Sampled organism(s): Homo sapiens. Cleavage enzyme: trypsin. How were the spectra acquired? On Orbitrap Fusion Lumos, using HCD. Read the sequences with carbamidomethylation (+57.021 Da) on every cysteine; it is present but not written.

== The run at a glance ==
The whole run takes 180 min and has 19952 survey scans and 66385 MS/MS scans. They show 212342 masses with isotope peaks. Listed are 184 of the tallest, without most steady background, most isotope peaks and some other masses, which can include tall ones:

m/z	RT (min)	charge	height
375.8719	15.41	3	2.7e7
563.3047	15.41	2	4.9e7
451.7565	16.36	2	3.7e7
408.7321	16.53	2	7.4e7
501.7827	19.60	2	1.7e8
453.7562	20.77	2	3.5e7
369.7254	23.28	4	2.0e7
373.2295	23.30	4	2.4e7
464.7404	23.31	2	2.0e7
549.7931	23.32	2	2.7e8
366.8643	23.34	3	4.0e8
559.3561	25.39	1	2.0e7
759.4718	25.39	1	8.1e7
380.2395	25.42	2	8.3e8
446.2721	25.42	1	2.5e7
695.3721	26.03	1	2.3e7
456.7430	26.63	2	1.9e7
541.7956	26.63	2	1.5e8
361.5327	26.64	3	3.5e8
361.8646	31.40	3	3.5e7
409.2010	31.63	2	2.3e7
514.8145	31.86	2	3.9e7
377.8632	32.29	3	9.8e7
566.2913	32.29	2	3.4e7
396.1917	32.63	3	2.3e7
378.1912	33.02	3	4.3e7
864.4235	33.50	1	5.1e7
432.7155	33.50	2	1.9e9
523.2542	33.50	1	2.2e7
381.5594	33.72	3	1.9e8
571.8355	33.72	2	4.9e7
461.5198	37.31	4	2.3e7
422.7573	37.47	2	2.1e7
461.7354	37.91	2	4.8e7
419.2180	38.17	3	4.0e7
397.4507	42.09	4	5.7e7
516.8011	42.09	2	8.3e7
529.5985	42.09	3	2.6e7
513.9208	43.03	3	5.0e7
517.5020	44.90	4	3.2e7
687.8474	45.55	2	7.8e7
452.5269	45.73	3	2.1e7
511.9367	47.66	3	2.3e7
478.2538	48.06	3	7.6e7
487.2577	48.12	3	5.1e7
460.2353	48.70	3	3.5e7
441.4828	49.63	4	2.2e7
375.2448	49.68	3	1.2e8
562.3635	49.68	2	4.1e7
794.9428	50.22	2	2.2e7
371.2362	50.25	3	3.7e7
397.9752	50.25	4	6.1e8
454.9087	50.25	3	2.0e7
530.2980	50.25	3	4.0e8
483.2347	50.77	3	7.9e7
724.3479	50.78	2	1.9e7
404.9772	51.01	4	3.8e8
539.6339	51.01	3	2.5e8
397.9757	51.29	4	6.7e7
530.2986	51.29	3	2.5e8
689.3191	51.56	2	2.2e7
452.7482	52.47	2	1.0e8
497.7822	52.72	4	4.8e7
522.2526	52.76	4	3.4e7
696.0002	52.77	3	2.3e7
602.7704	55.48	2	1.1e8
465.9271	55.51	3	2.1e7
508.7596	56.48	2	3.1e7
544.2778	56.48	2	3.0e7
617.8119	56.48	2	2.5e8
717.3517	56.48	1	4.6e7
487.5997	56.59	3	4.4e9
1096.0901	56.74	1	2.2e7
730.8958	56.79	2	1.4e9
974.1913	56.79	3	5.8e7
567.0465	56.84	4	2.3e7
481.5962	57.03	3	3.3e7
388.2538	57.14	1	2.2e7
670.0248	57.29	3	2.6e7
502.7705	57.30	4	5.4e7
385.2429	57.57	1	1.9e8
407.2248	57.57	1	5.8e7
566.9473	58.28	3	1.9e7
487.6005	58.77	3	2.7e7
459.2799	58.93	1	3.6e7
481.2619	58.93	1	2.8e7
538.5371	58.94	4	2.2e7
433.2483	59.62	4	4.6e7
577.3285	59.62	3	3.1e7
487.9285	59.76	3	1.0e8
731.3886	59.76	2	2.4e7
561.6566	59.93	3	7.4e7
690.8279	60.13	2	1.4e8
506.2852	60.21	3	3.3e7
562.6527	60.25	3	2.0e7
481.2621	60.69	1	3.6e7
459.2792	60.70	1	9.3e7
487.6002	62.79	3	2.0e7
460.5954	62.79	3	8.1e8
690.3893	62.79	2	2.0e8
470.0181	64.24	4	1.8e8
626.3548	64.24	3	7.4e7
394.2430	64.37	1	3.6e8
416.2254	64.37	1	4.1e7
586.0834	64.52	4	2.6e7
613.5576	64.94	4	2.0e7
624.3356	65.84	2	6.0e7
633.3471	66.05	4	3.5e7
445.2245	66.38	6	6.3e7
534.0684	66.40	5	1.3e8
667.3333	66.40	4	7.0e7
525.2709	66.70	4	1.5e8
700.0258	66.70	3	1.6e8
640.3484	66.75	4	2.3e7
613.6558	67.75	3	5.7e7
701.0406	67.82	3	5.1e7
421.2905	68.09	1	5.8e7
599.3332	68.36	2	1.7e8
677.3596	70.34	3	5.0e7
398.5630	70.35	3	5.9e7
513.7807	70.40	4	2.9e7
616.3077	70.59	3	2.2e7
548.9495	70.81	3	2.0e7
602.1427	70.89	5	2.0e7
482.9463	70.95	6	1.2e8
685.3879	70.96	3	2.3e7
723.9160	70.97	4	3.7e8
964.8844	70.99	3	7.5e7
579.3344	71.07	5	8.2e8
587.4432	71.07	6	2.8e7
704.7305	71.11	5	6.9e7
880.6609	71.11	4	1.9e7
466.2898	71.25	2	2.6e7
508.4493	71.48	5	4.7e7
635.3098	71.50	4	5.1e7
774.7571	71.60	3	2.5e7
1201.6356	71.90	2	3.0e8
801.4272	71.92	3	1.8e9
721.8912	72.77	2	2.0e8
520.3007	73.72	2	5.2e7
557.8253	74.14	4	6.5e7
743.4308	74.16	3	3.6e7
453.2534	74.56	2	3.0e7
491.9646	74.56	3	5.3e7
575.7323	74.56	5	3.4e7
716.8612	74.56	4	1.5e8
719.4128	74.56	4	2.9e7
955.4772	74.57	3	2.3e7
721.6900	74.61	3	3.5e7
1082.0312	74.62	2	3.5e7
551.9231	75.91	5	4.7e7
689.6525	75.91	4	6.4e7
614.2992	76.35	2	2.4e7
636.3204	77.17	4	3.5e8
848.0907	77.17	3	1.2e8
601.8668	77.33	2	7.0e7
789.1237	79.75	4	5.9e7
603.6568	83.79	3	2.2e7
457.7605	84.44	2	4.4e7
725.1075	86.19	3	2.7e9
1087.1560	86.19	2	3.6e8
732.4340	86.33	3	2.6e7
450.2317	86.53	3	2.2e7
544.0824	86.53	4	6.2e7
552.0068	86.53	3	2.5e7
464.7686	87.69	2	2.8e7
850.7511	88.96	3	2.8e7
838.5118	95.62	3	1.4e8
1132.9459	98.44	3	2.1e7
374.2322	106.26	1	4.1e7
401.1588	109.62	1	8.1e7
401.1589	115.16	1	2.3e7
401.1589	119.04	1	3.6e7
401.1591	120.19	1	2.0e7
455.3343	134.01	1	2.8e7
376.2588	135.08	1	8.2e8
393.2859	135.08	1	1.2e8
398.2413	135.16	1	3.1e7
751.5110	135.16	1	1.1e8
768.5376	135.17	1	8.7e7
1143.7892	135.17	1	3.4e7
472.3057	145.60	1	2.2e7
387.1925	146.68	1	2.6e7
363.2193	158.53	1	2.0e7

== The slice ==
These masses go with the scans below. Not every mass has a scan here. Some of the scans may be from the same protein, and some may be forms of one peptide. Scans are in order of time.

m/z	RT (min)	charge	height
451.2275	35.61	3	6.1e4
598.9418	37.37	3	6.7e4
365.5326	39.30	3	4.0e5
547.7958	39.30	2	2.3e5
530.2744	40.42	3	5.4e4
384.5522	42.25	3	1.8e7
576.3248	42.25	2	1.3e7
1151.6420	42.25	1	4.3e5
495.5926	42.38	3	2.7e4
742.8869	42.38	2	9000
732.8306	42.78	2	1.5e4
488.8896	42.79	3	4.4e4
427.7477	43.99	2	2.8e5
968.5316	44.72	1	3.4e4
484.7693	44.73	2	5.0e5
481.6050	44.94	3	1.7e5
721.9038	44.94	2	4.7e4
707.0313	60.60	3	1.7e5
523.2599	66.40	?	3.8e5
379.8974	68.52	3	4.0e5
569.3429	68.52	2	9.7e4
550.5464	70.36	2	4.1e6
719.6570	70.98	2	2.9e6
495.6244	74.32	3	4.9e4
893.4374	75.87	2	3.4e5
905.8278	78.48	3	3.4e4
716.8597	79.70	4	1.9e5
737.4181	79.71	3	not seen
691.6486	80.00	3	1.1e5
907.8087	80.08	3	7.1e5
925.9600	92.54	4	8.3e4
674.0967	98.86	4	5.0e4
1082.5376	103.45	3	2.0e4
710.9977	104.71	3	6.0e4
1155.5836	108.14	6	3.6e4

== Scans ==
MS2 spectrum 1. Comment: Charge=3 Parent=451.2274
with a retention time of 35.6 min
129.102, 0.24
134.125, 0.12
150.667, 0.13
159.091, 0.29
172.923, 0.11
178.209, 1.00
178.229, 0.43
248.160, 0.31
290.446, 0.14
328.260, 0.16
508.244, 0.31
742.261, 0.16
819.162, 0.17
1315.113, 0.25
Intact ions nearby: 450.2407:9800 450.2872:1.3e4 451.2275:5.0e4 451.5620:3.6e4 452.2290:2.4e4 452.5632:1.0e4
Candidate: KK[GG]ESAWEMTK
Match confidence: 0.40
Runners-up: K[GG]KESAWEMTK, probability 0.20
Positional isomers that this scan does not fully resolve.
Source protein: H(+)/Cl(-) exchange transporter 3 (CLCN3, P51790), if the peptide is right
Fragment annotation, taking the likeliest candidate: y1-18 = 129.102; immonium W = 159.091; y2 = 248.160; y4 = 508.244

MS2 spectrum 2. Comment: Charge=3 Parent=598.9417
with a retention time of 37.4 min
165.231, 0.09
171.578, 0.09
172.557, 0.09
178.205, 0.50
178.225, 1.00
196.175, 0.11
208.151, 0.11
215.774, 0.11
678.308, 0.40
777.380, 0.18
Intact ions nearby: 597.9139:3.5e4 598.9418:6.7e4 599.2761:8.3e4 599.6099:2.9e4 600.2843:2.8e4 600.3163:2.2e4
Candidate: ESSQENK[GG]TVSEAESR
Match confidence: 0.60
Source protein: Golgi apparatus membrane protein TVP23 homolog B (TVP23B, Q9NYZ1) (or a close relative), if the peptide is right
Fragment annotation: y6 = 678.308; y7 = 777.380

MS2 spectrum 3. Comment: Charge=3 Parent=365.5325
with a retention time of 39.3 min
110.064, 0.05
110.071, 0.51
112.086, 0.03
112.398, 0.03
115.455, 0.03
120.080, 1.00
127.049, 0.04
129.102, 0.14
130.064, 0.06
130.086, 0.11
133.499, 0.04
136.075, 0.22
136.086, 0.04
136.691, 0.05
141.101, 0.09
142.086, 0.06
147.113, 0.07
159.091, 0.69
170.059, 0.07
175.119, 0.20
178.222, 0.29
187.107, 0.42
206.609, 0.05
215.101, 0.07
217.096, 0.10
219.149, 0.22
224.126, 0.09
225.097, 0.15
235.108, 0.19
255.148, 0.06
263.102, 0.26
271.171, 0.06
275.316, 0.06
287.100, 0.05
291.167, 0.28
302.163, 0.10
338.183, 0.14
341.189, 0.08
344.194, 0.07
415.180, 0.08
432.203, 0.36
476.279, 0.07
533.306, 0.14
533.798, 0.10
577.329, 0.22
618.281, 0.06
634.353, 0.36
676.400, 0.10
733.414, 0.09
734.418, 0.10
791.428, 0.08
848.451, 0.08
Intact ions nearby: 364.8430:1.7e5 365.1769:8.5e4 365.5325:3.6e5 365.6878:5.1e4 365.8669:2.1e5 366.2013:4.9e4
Candidate: VFDVTK[GG]GSK
Match confidence: 0.99
Source protein: Membrane-associated progesterone receptor component 2 (PGRMC2, O15173)
Fragment annotation: immonium F = 120.080; y1-18 = 129.102; y1-17 = 130.086; y1 = 147.113; a2 = 219.149; y3 = 291.167; y4 = 533.306; y5 = 634.353; y6 = 733.414; y7 = 848.451

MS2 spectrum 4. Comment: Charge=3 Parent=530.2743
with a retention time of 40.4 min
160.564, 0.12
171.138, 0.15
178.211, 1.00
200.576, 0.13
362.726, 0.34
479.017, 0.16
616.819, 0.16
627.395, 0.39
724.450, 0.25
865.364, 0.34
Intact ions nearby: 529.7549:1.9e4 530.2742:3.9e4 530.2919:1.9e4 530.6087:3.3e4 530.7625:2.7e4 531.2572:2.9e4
Candidate: KFSAGGDSDPPLK[GG]R
Match confidence: 0.60
Source protein: Zinc finger CCCH domain-containing protein 11A (ZC3H11A, O75152), if the peptide is right
Fragment annotation: y5^2+ = 362.726; y4 = 627.395; y5 = 724.450; b9 = 865.364

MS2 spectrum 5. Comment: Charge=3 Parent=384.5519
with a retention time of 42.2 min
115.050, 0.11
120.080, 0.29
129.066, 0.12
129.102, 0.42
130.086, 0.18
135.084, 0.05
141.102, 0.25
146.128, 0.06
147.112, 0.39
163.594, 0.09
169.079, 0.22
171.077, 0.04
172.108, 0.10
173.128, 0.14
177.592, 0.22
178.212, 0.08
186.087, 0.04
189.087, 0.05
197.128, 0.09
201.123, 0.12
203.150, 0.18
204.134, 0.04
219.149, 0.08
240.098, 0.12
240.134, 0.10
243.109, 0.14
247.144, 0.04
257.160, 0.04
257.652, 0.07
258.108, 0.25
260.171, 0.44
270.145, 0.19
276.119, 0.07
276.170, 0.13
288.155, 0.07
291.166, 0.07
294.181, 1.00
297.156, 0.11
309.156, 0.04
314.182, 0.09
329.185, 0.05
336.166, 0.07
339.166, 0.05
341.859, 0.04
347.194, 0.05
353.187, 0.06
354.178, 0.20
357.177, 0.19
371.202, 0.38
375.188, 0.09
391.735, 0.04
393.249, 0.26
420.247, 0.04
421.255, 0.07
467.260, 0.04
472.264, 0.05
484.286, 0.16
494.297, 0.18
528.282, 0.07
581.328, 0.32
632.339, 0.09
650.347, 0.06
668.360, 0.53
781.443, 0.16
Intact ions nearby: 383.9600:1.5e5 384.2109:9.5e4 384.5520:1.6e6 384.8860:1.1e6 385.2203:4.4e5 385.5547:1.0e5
Candidate: K[GG]QLSSTVFK
Match confidence: 0.99
Source protein: Fanconi anemia group D2 protein (FANCD2, Q9BXW9)
Fragment annotation: immonium F = 120.080; y1-18 = 129.102; y1-17 = 130.086; y1 = 147.112; internal ST-18 = 171.077; internal LS-28 = 173.128; b2-17^2+ = 177.592; internal ST = 189.087; y3^2+ = 197.128; internal LS = 201.123; internal VF-28 = 219.149; internal VF = 247.144; internal SST-18 = 258.108; internal LSS-18 = 270.145; internal SST = 276.119; y2-18 = 276.170; internal LSS = 288.155; y5^2+ = 291.166; y2 = 294.181; b2-17 = 354.178; b2 = 371.202; internal SSTV = 375.188; y3 = 393.249; b3-17 = 467.260; b3 = 484.286; y4 = 494.297; y5 = 581.328; y6-18 = 650.347; y6 = 668.360; y7 = 781.443

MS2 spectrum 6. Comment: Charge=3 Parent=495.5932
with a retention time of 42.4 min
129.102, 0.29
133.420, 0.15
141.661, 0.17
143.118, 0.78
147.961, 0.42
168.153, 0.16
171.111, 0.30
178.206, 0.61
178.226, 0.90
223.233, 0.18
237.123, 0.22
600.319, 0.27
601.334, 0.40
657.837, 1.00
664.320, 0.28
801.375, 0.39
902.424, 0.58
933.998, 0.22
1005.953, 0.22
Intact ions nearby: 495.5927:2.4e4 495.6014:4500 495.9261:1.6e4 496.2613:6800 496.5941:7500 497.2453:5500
Candidate: AVDALLTHCK[GG]SR
Match confidence: 0.90
Source protein: Ribosomal L1 domain-containing protein 1 (RSL1D1, O76021)
Fragment annotation: a2 = 143.118; b2 = 171.111; y9^2+ = 600.319; y10^2+ = 657.837; y4 = 664.320; y5 = 801.375; y6 = 902.424

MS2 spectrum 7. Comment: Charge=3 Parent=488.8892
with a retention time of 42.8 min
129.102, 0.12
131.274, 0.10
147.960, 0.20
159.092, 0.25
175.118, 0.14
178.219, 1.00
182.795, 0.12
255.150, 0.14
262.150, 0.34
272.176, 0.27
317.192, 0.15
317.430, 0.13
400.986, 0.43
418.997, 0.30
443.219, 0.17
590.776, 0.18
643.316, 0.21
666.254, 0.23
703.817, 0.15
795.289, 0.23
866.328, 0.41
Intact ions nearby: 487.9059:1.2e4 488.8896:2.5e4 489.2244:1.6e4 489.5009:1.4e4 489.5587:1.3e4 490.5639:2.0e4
Candidate: WLGK[GG]AEECDSR
Match confidence: 0.99
Source protein: Serine incorporator 2 (SERINC2, Q96SA4)
Fragment annotation: immonium W = 159.092; y1 = 175.118; y2 = 262.150; a2 = 272.176; y5 = 666.254; y6 = 795.289; y7 = 866.328

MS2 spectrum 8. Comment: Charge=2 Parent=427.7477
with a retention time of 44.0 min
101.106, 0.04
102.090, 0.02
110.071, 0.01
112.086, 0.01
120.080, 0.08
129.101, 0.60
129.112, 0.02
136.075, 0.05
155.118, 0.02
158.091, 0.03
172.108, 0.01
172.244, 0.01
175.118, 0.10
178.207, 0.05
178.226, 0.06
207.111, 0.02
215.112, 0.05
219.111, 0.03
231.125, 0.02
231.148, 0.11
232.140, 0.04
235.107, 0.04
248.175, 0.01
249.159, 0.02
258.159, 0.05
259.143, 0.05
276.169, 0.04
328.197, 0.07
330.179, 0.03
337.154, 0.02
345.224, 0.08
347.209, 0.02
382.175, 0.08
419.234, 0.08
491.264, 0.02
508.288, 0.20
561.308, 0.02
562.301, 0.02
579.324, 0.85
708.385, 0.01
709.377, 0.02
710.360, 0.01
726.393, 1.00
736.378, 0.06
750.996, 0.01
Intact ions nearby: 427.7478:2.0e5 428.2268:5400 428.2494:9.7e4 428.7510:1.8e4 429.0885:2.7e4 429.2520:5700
Candidate: KFAYLGR
Match confidence: 0.99
Source protein: Large ribosomal subunit protein uL13 (RPL13A, P40429)
Fragment annotation: a1 = 101.106; immonium R-17 = 112.086; immonium F = 120.080; immonium R = 129.112; immonium Y = 136.075; y1-17 = 158.091; y1 = 175.118; internal AY-28 = 207.111; y2-17 = 215.112; internal FA = 219.111; y2 = 232.140; internal AY = 235.107; a2 = 248.175; b2-18 = 258.159; b2-17 = 259.143; b2 = 276.169; y3-17 = 328.197; b3-17 = 330.179; y3 = 345.224; b3 = 347.209; internal FAY = 382.175; precursor-17^2+ = 419.234; y4-17 = 491.264; y4 = 508.288; y5-17 = 562.301; y5 = 579.324; y6 = 726.393

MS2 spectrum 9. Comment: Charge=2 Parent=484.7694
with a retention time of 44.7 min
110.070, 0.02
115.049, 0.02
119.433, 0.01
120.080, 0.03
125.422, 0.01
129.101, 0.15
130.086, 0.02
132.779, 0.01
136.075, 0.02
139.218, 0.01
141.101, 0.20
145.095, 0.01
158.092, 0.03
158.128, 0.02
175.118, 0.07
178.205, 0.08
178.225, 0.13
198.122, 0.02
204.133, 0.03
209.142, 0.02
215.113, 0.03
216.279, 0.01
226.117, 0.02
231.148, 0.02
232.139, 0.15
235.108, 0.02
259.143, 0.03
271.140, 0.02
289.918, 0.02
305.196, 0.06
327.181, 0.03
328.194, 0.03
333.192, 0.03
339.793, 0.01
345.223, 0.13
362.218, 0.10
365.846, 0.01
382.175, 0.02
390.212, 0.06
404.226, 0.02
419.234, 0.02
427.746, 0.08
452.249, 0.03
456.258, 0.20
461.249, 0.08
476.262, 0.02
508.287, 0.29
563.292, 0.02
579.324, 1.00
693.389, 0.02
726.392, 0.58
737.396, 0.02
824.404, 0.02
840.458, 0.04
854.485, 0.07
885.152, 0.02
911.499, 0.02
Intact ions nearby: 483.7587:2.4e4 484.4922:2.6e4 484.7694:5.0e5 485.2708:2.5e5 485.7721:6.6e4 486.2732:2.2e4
Relative to scan 8, the neutral mass is about 114.04 Da heavier. Shared peaks include scan 8's y1, y2, y3, y4, y5 and y6. Shifted by that mass: that scan's b2 to 390.212, b3 to 461.249.
Candidate: K[GG]FAYLGR
Match confidence: 0.99
Source protein: Large ribosomal subunit protein uL13 (RPL13A, P40429)
Fragment annotation: immonium F = 120.080; immonium Y = 136.075; y1-17 = 158.092; y1 = 175.118; y2-17 = 215.113; y2 = 232.139; internal AY = 235.108; y3-17 = 328.194; y3 = 345.223; a2 = 362.218; internal FAY = 382.175; b2 = 390.212; b3 = 461.249; y4 = 508.287; y5 = 579.324; y6 = 726.392; b5 = 737.396

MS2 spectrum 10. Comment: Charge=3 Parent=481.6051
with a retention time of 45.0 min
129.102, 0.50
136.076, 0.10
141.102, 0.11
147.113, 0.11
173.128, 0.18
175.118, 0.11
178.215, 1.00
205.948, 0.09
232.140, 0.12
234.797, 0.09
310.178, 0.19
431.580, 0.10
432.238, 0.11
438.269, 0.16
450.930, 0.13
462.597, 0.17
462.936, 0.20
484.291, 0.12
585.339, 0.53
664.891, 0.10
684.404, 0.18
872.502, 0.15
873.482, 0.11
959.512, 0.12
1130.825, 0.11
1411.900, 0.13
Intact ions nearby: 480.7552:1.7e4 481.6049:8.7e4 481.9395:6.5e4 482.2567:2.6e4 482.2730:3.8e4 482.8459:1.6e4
Against scan 5, this peptide measures about 291.16 Da heavier. The peaks in common include that scan's b3 and y1. Shifted by that mass: that scan's y2 to 585.339 (y4 here), y3 to 684.404 (y5 here), y5 to 872.502 (y7 here), y6 to 959.512 (y8 here).
Candidate: K[GG]QLSSTVFKYK
Match confidence: 0.99
Source protein: Fanconi anemia group D2 protein (FANCD2, Q9BXW9)
Fragment annotation: y1-18 = 129.102; immonium Y = 136.076; y1 = 147.113; y2 = 310.178; y3 = 438.269; b3 = 484.291; y4 = 585.339; y5 = 684.404; y7 = 872.502; y8 = 959.512

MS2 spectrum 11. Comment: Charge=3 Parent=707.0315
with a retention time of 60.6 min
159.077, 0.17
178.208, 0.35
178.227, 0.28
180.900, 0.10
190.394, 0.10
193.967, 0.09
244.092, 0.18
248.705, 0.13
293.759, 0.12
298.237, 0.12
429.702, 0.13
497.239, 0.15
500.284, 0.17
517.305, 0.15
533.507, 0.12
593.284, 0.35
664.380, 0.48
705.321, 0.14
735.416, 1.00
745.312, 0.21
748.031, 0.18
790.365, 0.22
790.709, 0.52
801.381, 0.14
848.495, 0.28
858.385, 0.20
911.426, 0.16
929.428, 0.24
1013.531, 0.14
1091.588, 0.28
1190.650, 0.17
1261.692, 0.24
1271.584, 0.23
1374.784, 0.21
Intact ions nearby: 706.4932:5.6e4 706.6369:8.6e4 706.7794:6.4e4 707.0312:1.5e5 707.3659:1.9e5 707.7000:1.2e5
Candidate: TGESQNQLAVDQIAFQK[GG]K
Match confidence: 0.99
Source protein: Fanconi anemia group D2 protein (FANCD2, Q9BXW9)
Fragment annotation: b2 = 159.077; internal DQ = 244.092; y3-17 = 500.284; y3 = 517.305; y4 = 664.380; y5 = 735.416; b7 = 745.312; y6 = 848.495; b8 = 858.385; b9-18 = 911.426; b9 = 929.428; y8 = 1091.588; y9 = 1190.650; y10 = 1261.692; b12 = 1271.584; y11 = 1374.784

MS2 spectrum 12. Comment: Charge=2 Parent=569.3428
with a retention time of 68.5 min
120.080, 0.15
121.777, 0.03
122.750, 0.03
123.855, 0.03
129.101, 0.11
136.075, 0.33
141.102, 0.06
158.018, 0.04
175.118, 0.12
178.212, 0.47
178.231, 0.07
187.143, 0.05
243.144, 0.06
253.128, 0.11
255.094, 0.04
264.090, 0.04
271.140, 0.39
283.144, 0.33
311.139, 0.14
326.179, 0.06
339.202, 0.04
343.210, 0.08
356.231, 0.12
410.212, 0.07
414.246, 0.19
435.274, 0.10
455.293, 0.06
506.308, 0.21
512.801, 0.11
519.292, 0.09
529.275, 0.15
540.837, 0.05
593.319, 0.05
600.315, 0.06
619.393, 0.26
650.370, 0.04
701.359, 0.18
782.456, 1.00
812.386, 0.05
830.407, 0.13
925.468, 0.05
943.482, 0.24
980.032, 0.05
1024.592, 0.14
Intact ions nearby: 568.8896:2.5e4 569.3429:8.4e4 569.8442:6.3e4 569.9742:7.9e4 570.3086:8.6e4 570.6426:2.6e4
Candidate: LK[GG]YLAFLR
Match confidence: 0.99
Source protein: Large ribosomal subunit protein uL13 (RPL13A, P40429)
Fragment annotation: immonium F = 120.080; immonium Y = 136.075; y1 = 175.118; b2-17 = 339.202; b5-18^2+ = 343.210; b2 = 356.231; y3 = 435.274; y4 = 506.308; y7^2+ = 512.801; b3 = 519.292; y5 = 619.393; y6 = 782.456; y7 = 1024.592

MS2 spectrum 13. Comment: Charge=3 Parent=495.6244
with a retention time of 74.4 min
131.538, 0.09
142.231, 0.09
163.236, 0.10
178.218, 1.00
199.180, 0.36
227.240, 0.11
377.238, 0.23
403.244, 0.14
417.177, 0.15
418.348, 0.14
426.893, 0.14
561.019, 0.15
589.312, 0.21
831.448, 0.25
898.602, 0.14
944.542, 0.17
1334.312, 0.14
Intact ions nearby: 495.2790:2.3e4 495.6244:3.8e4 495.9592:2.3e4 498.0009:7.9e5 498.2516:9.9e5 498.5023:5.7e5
Candidate: LIVSQLK[GG]WLDR
Match confidence: 0.90
Source protein: Fanconi anemia group D2 protein (FANCD2, Q9BXW9)
Fragment annotation: a2 = 199.180; y4 = 589.312; y5 = 831.448; y6 = 944.542

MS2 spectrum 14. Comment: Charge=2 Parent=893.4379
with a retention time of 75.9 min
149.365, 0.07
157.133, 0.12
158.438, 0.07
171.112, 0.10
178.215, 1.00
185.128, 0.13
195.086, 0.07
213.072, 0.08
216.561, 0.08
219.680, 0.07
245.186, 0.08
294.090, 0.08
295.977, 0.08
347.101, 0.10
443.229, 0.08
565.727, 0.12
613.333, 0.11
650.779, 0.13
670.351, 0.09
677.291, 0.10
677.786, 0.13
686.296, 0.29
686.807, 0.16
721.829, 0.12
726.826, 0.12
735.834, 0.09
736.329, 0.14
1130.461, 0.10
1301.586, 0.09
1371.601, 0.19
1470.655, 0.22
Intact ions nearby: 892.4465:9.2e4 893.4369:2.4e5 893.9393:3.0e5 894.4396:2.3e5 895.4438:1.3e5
Candidate: GLADKQGPEECDAVALL
Match confidence: 0.99
Source protein: Uncharacterized protein CXorf38 (CXorf38, Q8TB03)
Fragment annotation: b2 = 171.112; y2 = 245.186; internal CDA = 347.101; internal ADKQ = 443.229; b6 = 613.333; b12^2+ = 650.779; b7 = 670.351; b13-18^2+ = 677.291; b13-17^2+ = 677.786; b13^2+ = 686.296; b14-18^2+ = 726.826; b14^2+ = 735.834; b14^2+ 13C = 736.329; y12 = 1301.586; b13 = 1371.601; b14 = 1470.655

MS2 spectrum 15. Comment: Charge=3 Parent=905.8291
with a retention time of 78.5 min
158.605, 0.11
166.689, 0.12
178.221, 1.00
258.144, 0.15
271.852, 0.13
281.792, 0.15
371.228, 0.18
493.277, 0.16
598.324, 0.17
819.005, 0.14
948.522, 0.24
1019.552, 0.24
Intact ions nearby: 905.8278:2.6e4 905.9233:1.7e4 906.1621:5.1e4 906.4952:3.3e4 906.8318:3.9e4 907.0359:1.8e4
Candidate: ISGIILK[GG]TGESQNQLAVDQIAFQK
Match confidence: 0.60
Source protein: Fanconi anemia group D2 protein (FANCD2, Q9BXW9), if the peptide is right
Fragment annotation: b3 = 258.144; b4 = 371.228; y4 = 493.277; y8 = 948.522; y9 = 1019.552

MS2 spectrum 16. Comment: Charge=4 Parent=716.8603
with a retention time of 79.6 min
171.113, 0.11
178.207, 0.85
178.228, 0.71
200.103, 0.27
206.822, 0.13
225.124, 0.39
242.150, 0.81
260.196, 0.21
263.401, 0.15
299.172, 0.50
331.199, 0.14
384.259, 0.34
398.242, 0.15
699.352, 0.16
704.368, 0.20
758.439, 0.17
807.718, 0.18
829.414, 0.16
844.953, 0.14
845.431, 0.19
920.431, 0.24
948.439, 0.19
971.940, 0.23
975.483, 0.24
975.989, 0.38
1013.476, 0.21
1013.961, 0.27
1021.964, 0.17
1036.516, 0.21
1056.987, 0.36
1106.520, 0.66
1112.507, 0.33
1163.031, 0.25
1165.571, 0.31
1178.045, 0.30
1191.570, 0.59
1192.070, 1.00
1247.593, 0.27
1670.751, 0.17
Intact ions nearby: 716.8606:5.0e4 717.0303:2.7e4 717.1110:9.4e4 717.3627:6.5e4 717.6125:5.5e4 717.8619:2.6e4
Candidate: not identified

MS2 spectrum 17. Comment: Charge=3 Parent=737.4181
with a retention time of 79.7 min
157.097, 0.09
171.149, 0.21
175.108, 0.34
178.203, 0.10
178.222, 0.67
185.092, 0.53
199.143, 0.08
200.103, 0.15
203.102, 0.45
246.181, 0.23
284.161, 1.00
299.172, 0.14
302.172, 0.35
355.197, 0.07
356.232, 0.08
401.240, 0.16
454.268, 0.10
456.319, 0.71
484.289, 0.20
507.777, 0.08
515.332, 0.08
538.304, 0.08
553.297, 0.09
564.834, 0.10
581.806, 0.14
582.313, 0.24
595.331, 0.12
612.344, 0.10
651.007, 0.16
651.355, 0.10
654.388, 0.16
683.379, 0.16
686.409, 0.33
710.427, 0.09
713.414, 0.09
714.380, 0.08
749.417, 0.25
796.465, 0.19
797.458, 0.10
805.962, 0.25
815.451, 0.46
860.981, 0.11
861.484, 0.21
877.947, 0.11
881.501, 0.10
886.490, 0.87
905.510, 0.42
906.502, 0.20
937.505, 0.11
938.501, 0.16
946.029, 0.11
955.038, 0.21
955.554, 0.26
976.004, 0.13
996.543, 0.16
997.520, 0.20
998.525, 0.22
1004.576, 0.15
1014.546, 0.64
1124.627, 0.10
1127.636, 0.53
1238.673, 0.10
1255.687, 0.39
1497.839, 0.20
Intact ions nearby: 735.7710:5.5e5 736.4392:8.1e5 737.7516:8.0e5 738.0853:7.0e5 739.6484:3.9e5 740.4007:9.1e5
Candidate: TTVVAQLK[GG]QLQAETEPIVK
Match confidence: 0.99
Source protein: Eukaryotic translation initiation factor 3 subunit E (EIF3E, P60228)
Fragment annotation: internal VV-28 = 171.149; a2 = 175.108; b2-18 = 185.092; internal VV = 199.143; internal AQ = 200.103; b2 = 203.102; y2 = 246.181; b3-18 = 284.161; internal VAQ = 299.172; b3 = 302.172; internal LK[GG] = 356.232; b4 = 401.240; b5-18 = 454.268; y4 = 456.319; internal QLK[GG] = 484.289; y9^2+ = 507.777; internal QLK[GG]Q = 612.344; y6 = 686.409; b7 = 713.414; y12^2+ = 749.417; y13^2+ = 805.962; y7 = 815.451; y14-18^2+ = 860.981; y14-17^2+ = 861.484; y8 = 886.490; y15^2+ = 905.510; y16-18^2+ = 946.029; y16^2+ = 955.038; b8 = 955.554; y9-18 = 996.543; y9-17 = 997.520; y9-17 13C = 998.525; y17^2+ = 1004.576; y9 = 1014.546; y10 = 1127.636; y11-17 = 1238.673; y11 = 1255.687; y12 = 1497.839

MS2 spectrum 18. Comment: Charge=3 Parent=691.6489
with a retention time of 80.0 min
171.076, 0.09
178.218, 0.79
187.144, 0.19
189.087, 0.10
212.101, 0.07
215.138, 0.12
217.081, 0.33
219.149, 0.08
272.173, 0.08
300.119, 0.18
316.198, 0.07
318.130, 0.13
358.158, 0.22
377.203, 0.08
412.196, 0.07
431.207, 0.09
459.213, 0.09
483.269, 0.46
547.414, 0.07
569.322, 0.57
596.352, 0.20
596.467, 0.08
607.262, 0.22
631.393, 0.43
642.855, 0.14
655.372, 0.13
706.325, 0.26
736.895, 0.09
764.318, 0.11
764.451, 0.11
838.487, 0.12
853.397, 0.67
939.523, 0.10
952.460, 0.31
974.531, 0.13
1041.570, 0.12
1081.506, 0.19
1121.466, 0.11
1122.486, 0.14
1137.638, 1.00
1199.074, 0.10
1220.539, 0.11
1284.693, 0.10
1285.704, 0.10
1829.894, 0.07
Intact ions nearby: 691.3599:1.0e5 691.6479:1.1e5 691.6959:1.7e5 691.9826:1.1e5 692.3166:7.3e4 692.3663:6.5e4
Candidate: K[GG]FMQDPMEVFVDDETK
Match confidence: 0.90
Source protein: ATP-dependent RNA helicase DDX39A (DDX39A, O00148)
Fragment annotation: y3 = 377.203; b6^2+ = 431.207; y5 = 607.262; y6 = 706.325; y7 = 853.397; y8 = 952.460; y9 = 1081.506; b8 = 1121.466; b9 = 1220.539

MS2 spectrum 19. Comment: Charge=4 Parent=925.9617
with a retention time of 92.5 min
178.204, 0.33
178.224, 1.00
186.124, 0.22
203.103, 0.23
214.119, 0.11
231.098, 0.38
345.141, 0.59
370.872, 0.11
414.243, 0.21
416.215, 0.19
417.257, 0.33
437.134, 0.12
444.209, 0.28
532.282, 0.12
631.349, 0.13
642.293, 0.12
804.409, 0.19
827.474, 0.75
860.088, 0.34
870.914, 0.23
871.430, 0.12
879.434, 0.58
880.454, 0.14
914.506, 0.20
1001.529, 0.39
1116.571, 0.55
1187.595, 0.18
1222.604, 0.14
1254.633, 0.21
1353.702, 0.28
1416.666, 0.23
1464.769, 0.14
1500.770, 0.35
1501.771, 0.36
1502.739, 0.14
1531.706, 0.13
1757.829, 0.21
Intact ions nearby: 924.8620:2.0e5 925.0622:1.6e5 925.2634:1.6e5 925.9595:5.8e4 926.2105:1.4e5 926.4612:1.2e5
Candidate: TENVFVDEPLIHATTYIPLMDNADSSPVVDK[GG]R
Match confidence: 0.90
Source protein: Kinectin (KTN1, Q86UP2)
Fragment annotation: internal NV-28 = 186.124; a2 = 203.103; internal NV = 214.119; b2 = 231.098; b3 = 345.141; y6^2+ = 414.243; a4 = 416.215; y2 = 417.257; b4 = 444.209; y3 = 532.282; y4 = 631.349; internal PLMDNA = 642.293; y6 = 827.474; y15-17^2+ = 870.914; y15^2+ = 879.434; y7 = 914.506; y8 = 1001.529; y9 = 1116.571; y10 = 1187.595; y21^2+ = 1222.604; y12 = 1416.666; y15 = 1757.829

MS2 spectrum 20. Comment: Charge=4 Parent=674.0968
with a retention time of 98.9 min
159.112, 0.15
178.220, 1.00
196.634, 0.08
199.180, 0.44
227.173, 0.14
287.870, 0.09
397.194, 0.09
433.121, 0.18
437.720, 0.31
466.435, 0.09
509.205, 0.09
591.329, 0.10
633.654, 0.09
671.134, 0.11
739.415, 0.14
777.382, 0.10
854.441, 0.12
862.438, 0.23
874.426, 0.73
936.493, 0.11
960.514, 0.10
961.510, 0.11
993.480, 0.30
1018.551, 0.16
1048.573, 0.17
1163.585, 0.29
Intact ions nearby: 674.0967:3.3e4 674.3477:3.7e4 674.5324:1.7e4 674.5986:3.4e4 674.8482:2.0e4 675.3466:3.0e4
Candidate: unidentified

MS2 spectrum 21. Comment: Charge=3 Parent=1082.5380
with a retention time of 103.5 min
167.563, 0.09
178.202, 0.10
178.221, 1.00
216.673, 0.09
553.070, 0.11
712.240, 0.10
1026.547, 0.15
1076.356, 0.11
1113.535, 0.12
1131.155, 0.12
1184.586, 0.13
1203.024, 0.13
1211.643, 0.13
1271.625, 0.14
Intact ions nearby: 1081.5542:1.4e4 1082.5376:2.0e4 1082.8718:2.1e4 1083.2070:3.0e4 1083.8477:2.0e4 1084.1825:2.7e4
Candidate: LK[GG]SENQVLGQYIENLMSASSVFQTTDTK
Match confidence: 0.60
Source protein: Short coiled-coil protein (SCOC, Q9UIL1), if the peptide is right
Fragment annotation: b8 = 1026.547; y10 = 1113.535; y11 = 1184.586; b10 = 1211.643; y12 = 1271.625

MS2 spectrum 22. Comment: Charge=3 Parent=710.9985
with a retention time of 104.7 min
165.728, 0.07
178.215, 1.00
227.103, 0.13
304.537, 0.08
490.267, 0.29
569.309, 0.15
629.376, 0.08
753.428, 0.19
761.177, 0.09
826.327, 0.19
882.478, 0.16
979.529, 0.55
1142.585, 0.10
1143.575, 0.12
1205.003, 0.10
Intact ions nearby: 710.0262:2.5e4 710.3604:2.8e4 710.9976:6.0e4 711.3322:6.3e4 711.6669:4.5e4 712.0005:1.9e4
Candidate: FGCFQWYYPELAFQFK
Match confidence: 0.90
Source protein: Protein XRP2 (RP2, O75695)
Fragment annotation: internal PE = 227.103; y8^2+ = 490.267; y4 = 569.309; y6 = 753.428; b6 = 826.327; y7 = 882.478; y8 = 979.529; y9 = 1142.585

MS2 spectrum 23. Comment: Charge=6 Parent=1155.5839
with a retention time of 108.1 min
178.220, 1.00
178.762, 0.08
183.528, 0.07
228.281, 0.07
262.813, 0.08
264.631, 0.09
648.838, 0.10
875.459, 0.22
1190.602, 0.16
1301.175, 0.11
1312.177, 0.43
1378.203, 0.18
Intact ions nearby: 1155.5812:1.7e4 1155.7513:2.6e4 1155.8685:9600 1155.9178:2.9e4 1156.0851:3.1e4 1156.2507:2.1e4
Candidate: unknown

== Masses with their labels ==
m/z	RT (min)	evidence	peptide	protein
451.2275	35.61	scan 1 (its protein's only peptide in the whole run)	KK[GG]ESAWEMTK (only a guess)	CLCN3, if the peptide is right (rests on one peptide)
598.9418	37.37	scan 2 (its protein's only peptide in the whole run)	ESSQENK[GG]TVSEAESR (uncertain)	TVP23B (or a close relative), if the peptide is right (rests on one peptide)
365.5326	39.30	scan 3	VFDVTK[GG]GSK	PGRMC2
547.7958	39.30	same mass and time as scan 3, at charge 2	VFDVTK[GG]GSK	PGRMC2
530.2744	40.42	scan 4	KFSAGGDSDPPLK[GG]R (uncertain)	ZC3H11A, if the peptide is right
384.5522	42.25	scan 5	K[GG]QLSSTVFK	FANCD2
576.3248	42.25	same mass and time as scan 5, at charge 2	K[GG]QLSSTVFK	FANCD2
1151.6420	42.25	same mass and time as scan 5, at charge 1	K[GG]QLSSTVFK	FANCD2
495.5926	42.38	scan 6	AVDALLTHCK[GG]SR	RSL1D1
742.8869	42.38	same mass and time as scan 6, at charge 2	AVDALLTHCK[GG]SR	RSL1D1
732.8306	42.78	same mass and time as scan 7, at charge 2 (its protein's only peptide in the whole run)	WLGK[GG]AEECDSR	SERINC2 (rests on one peptide)
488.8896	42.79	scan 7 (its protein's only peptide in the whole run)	WLGK[GG]AEECDSR	SERINC2 (rests on one peptide)
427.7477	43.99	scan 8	KFAYLGR	RPL13A
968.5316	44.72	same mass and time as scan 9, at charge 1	K[GG]FAYLGR	RPL13A
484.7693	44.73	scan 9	K[GG]FAYLGR	RPL13A
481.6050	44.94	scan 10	K[GG]QLSSTVFKYK	FANCD2
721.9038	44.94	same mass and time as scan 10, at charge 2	K[GG]QLSSTVFKYK	FANCD2
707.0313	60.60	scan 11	TGESQNQLAVDQIAFQK[GG]K	FANCD2
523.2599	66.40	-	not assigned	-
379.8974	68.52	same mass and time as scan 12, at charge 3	LK[GG]YLAFLR	RPL13A
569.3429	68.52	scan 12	LK[GG]YLAFLR	RPL13A
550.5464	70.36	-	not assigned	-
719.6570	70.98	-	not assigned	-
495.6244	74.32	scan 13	LIVSQLK[GG]WLDR	FANCD2
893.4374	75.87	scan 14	GLADKQGPEECDAVALL	CXorf38
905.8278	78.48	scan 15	ISGIILK[GG]TGESQNQLAVDQIAFQK (uncertain)	FANCD2, if the peptide is right
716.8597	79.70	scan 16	not assigned	-
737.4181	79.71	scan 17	TTVVAQLK[GG]QLQAETEPIVK	EIF3E
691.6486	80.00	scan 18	K[GG]FMQDPMEVFVDDETK	DDX39A
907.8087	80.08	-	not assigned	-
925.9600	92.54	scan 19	TENVFVDEPLIHATTYIPLMDNADSSPVVDK[GG]R	KTN1
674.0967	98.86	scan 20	not assigned	-
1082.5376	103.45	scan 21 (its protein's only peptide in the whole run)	LK[GG]SENQVLGQYIENLMSASSVFQTTDTK (uncertain)	SCOC, if the peptide is right (rests on one peptide)
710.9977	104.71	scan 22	FGCFQWYYPELAFQFK	RP2
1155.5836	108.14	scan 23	not assigned	-

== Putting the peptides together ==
- Scans 5, 10, 11 and 13: 4 peptides of Fanconi anemia group D2 protein (FANCD2, Q9BXW9). These scans cover residues 61-78, 175-185 and 561-571 of its 1451 residues. Scan 15 may belong here too.
- Scans 8, 9 and 12: 2 peptides of Large ribosomal subunit protein uL13 (RPL13A, P40429). These scans cover residues 52-59 and 134-140 of its 203 residues.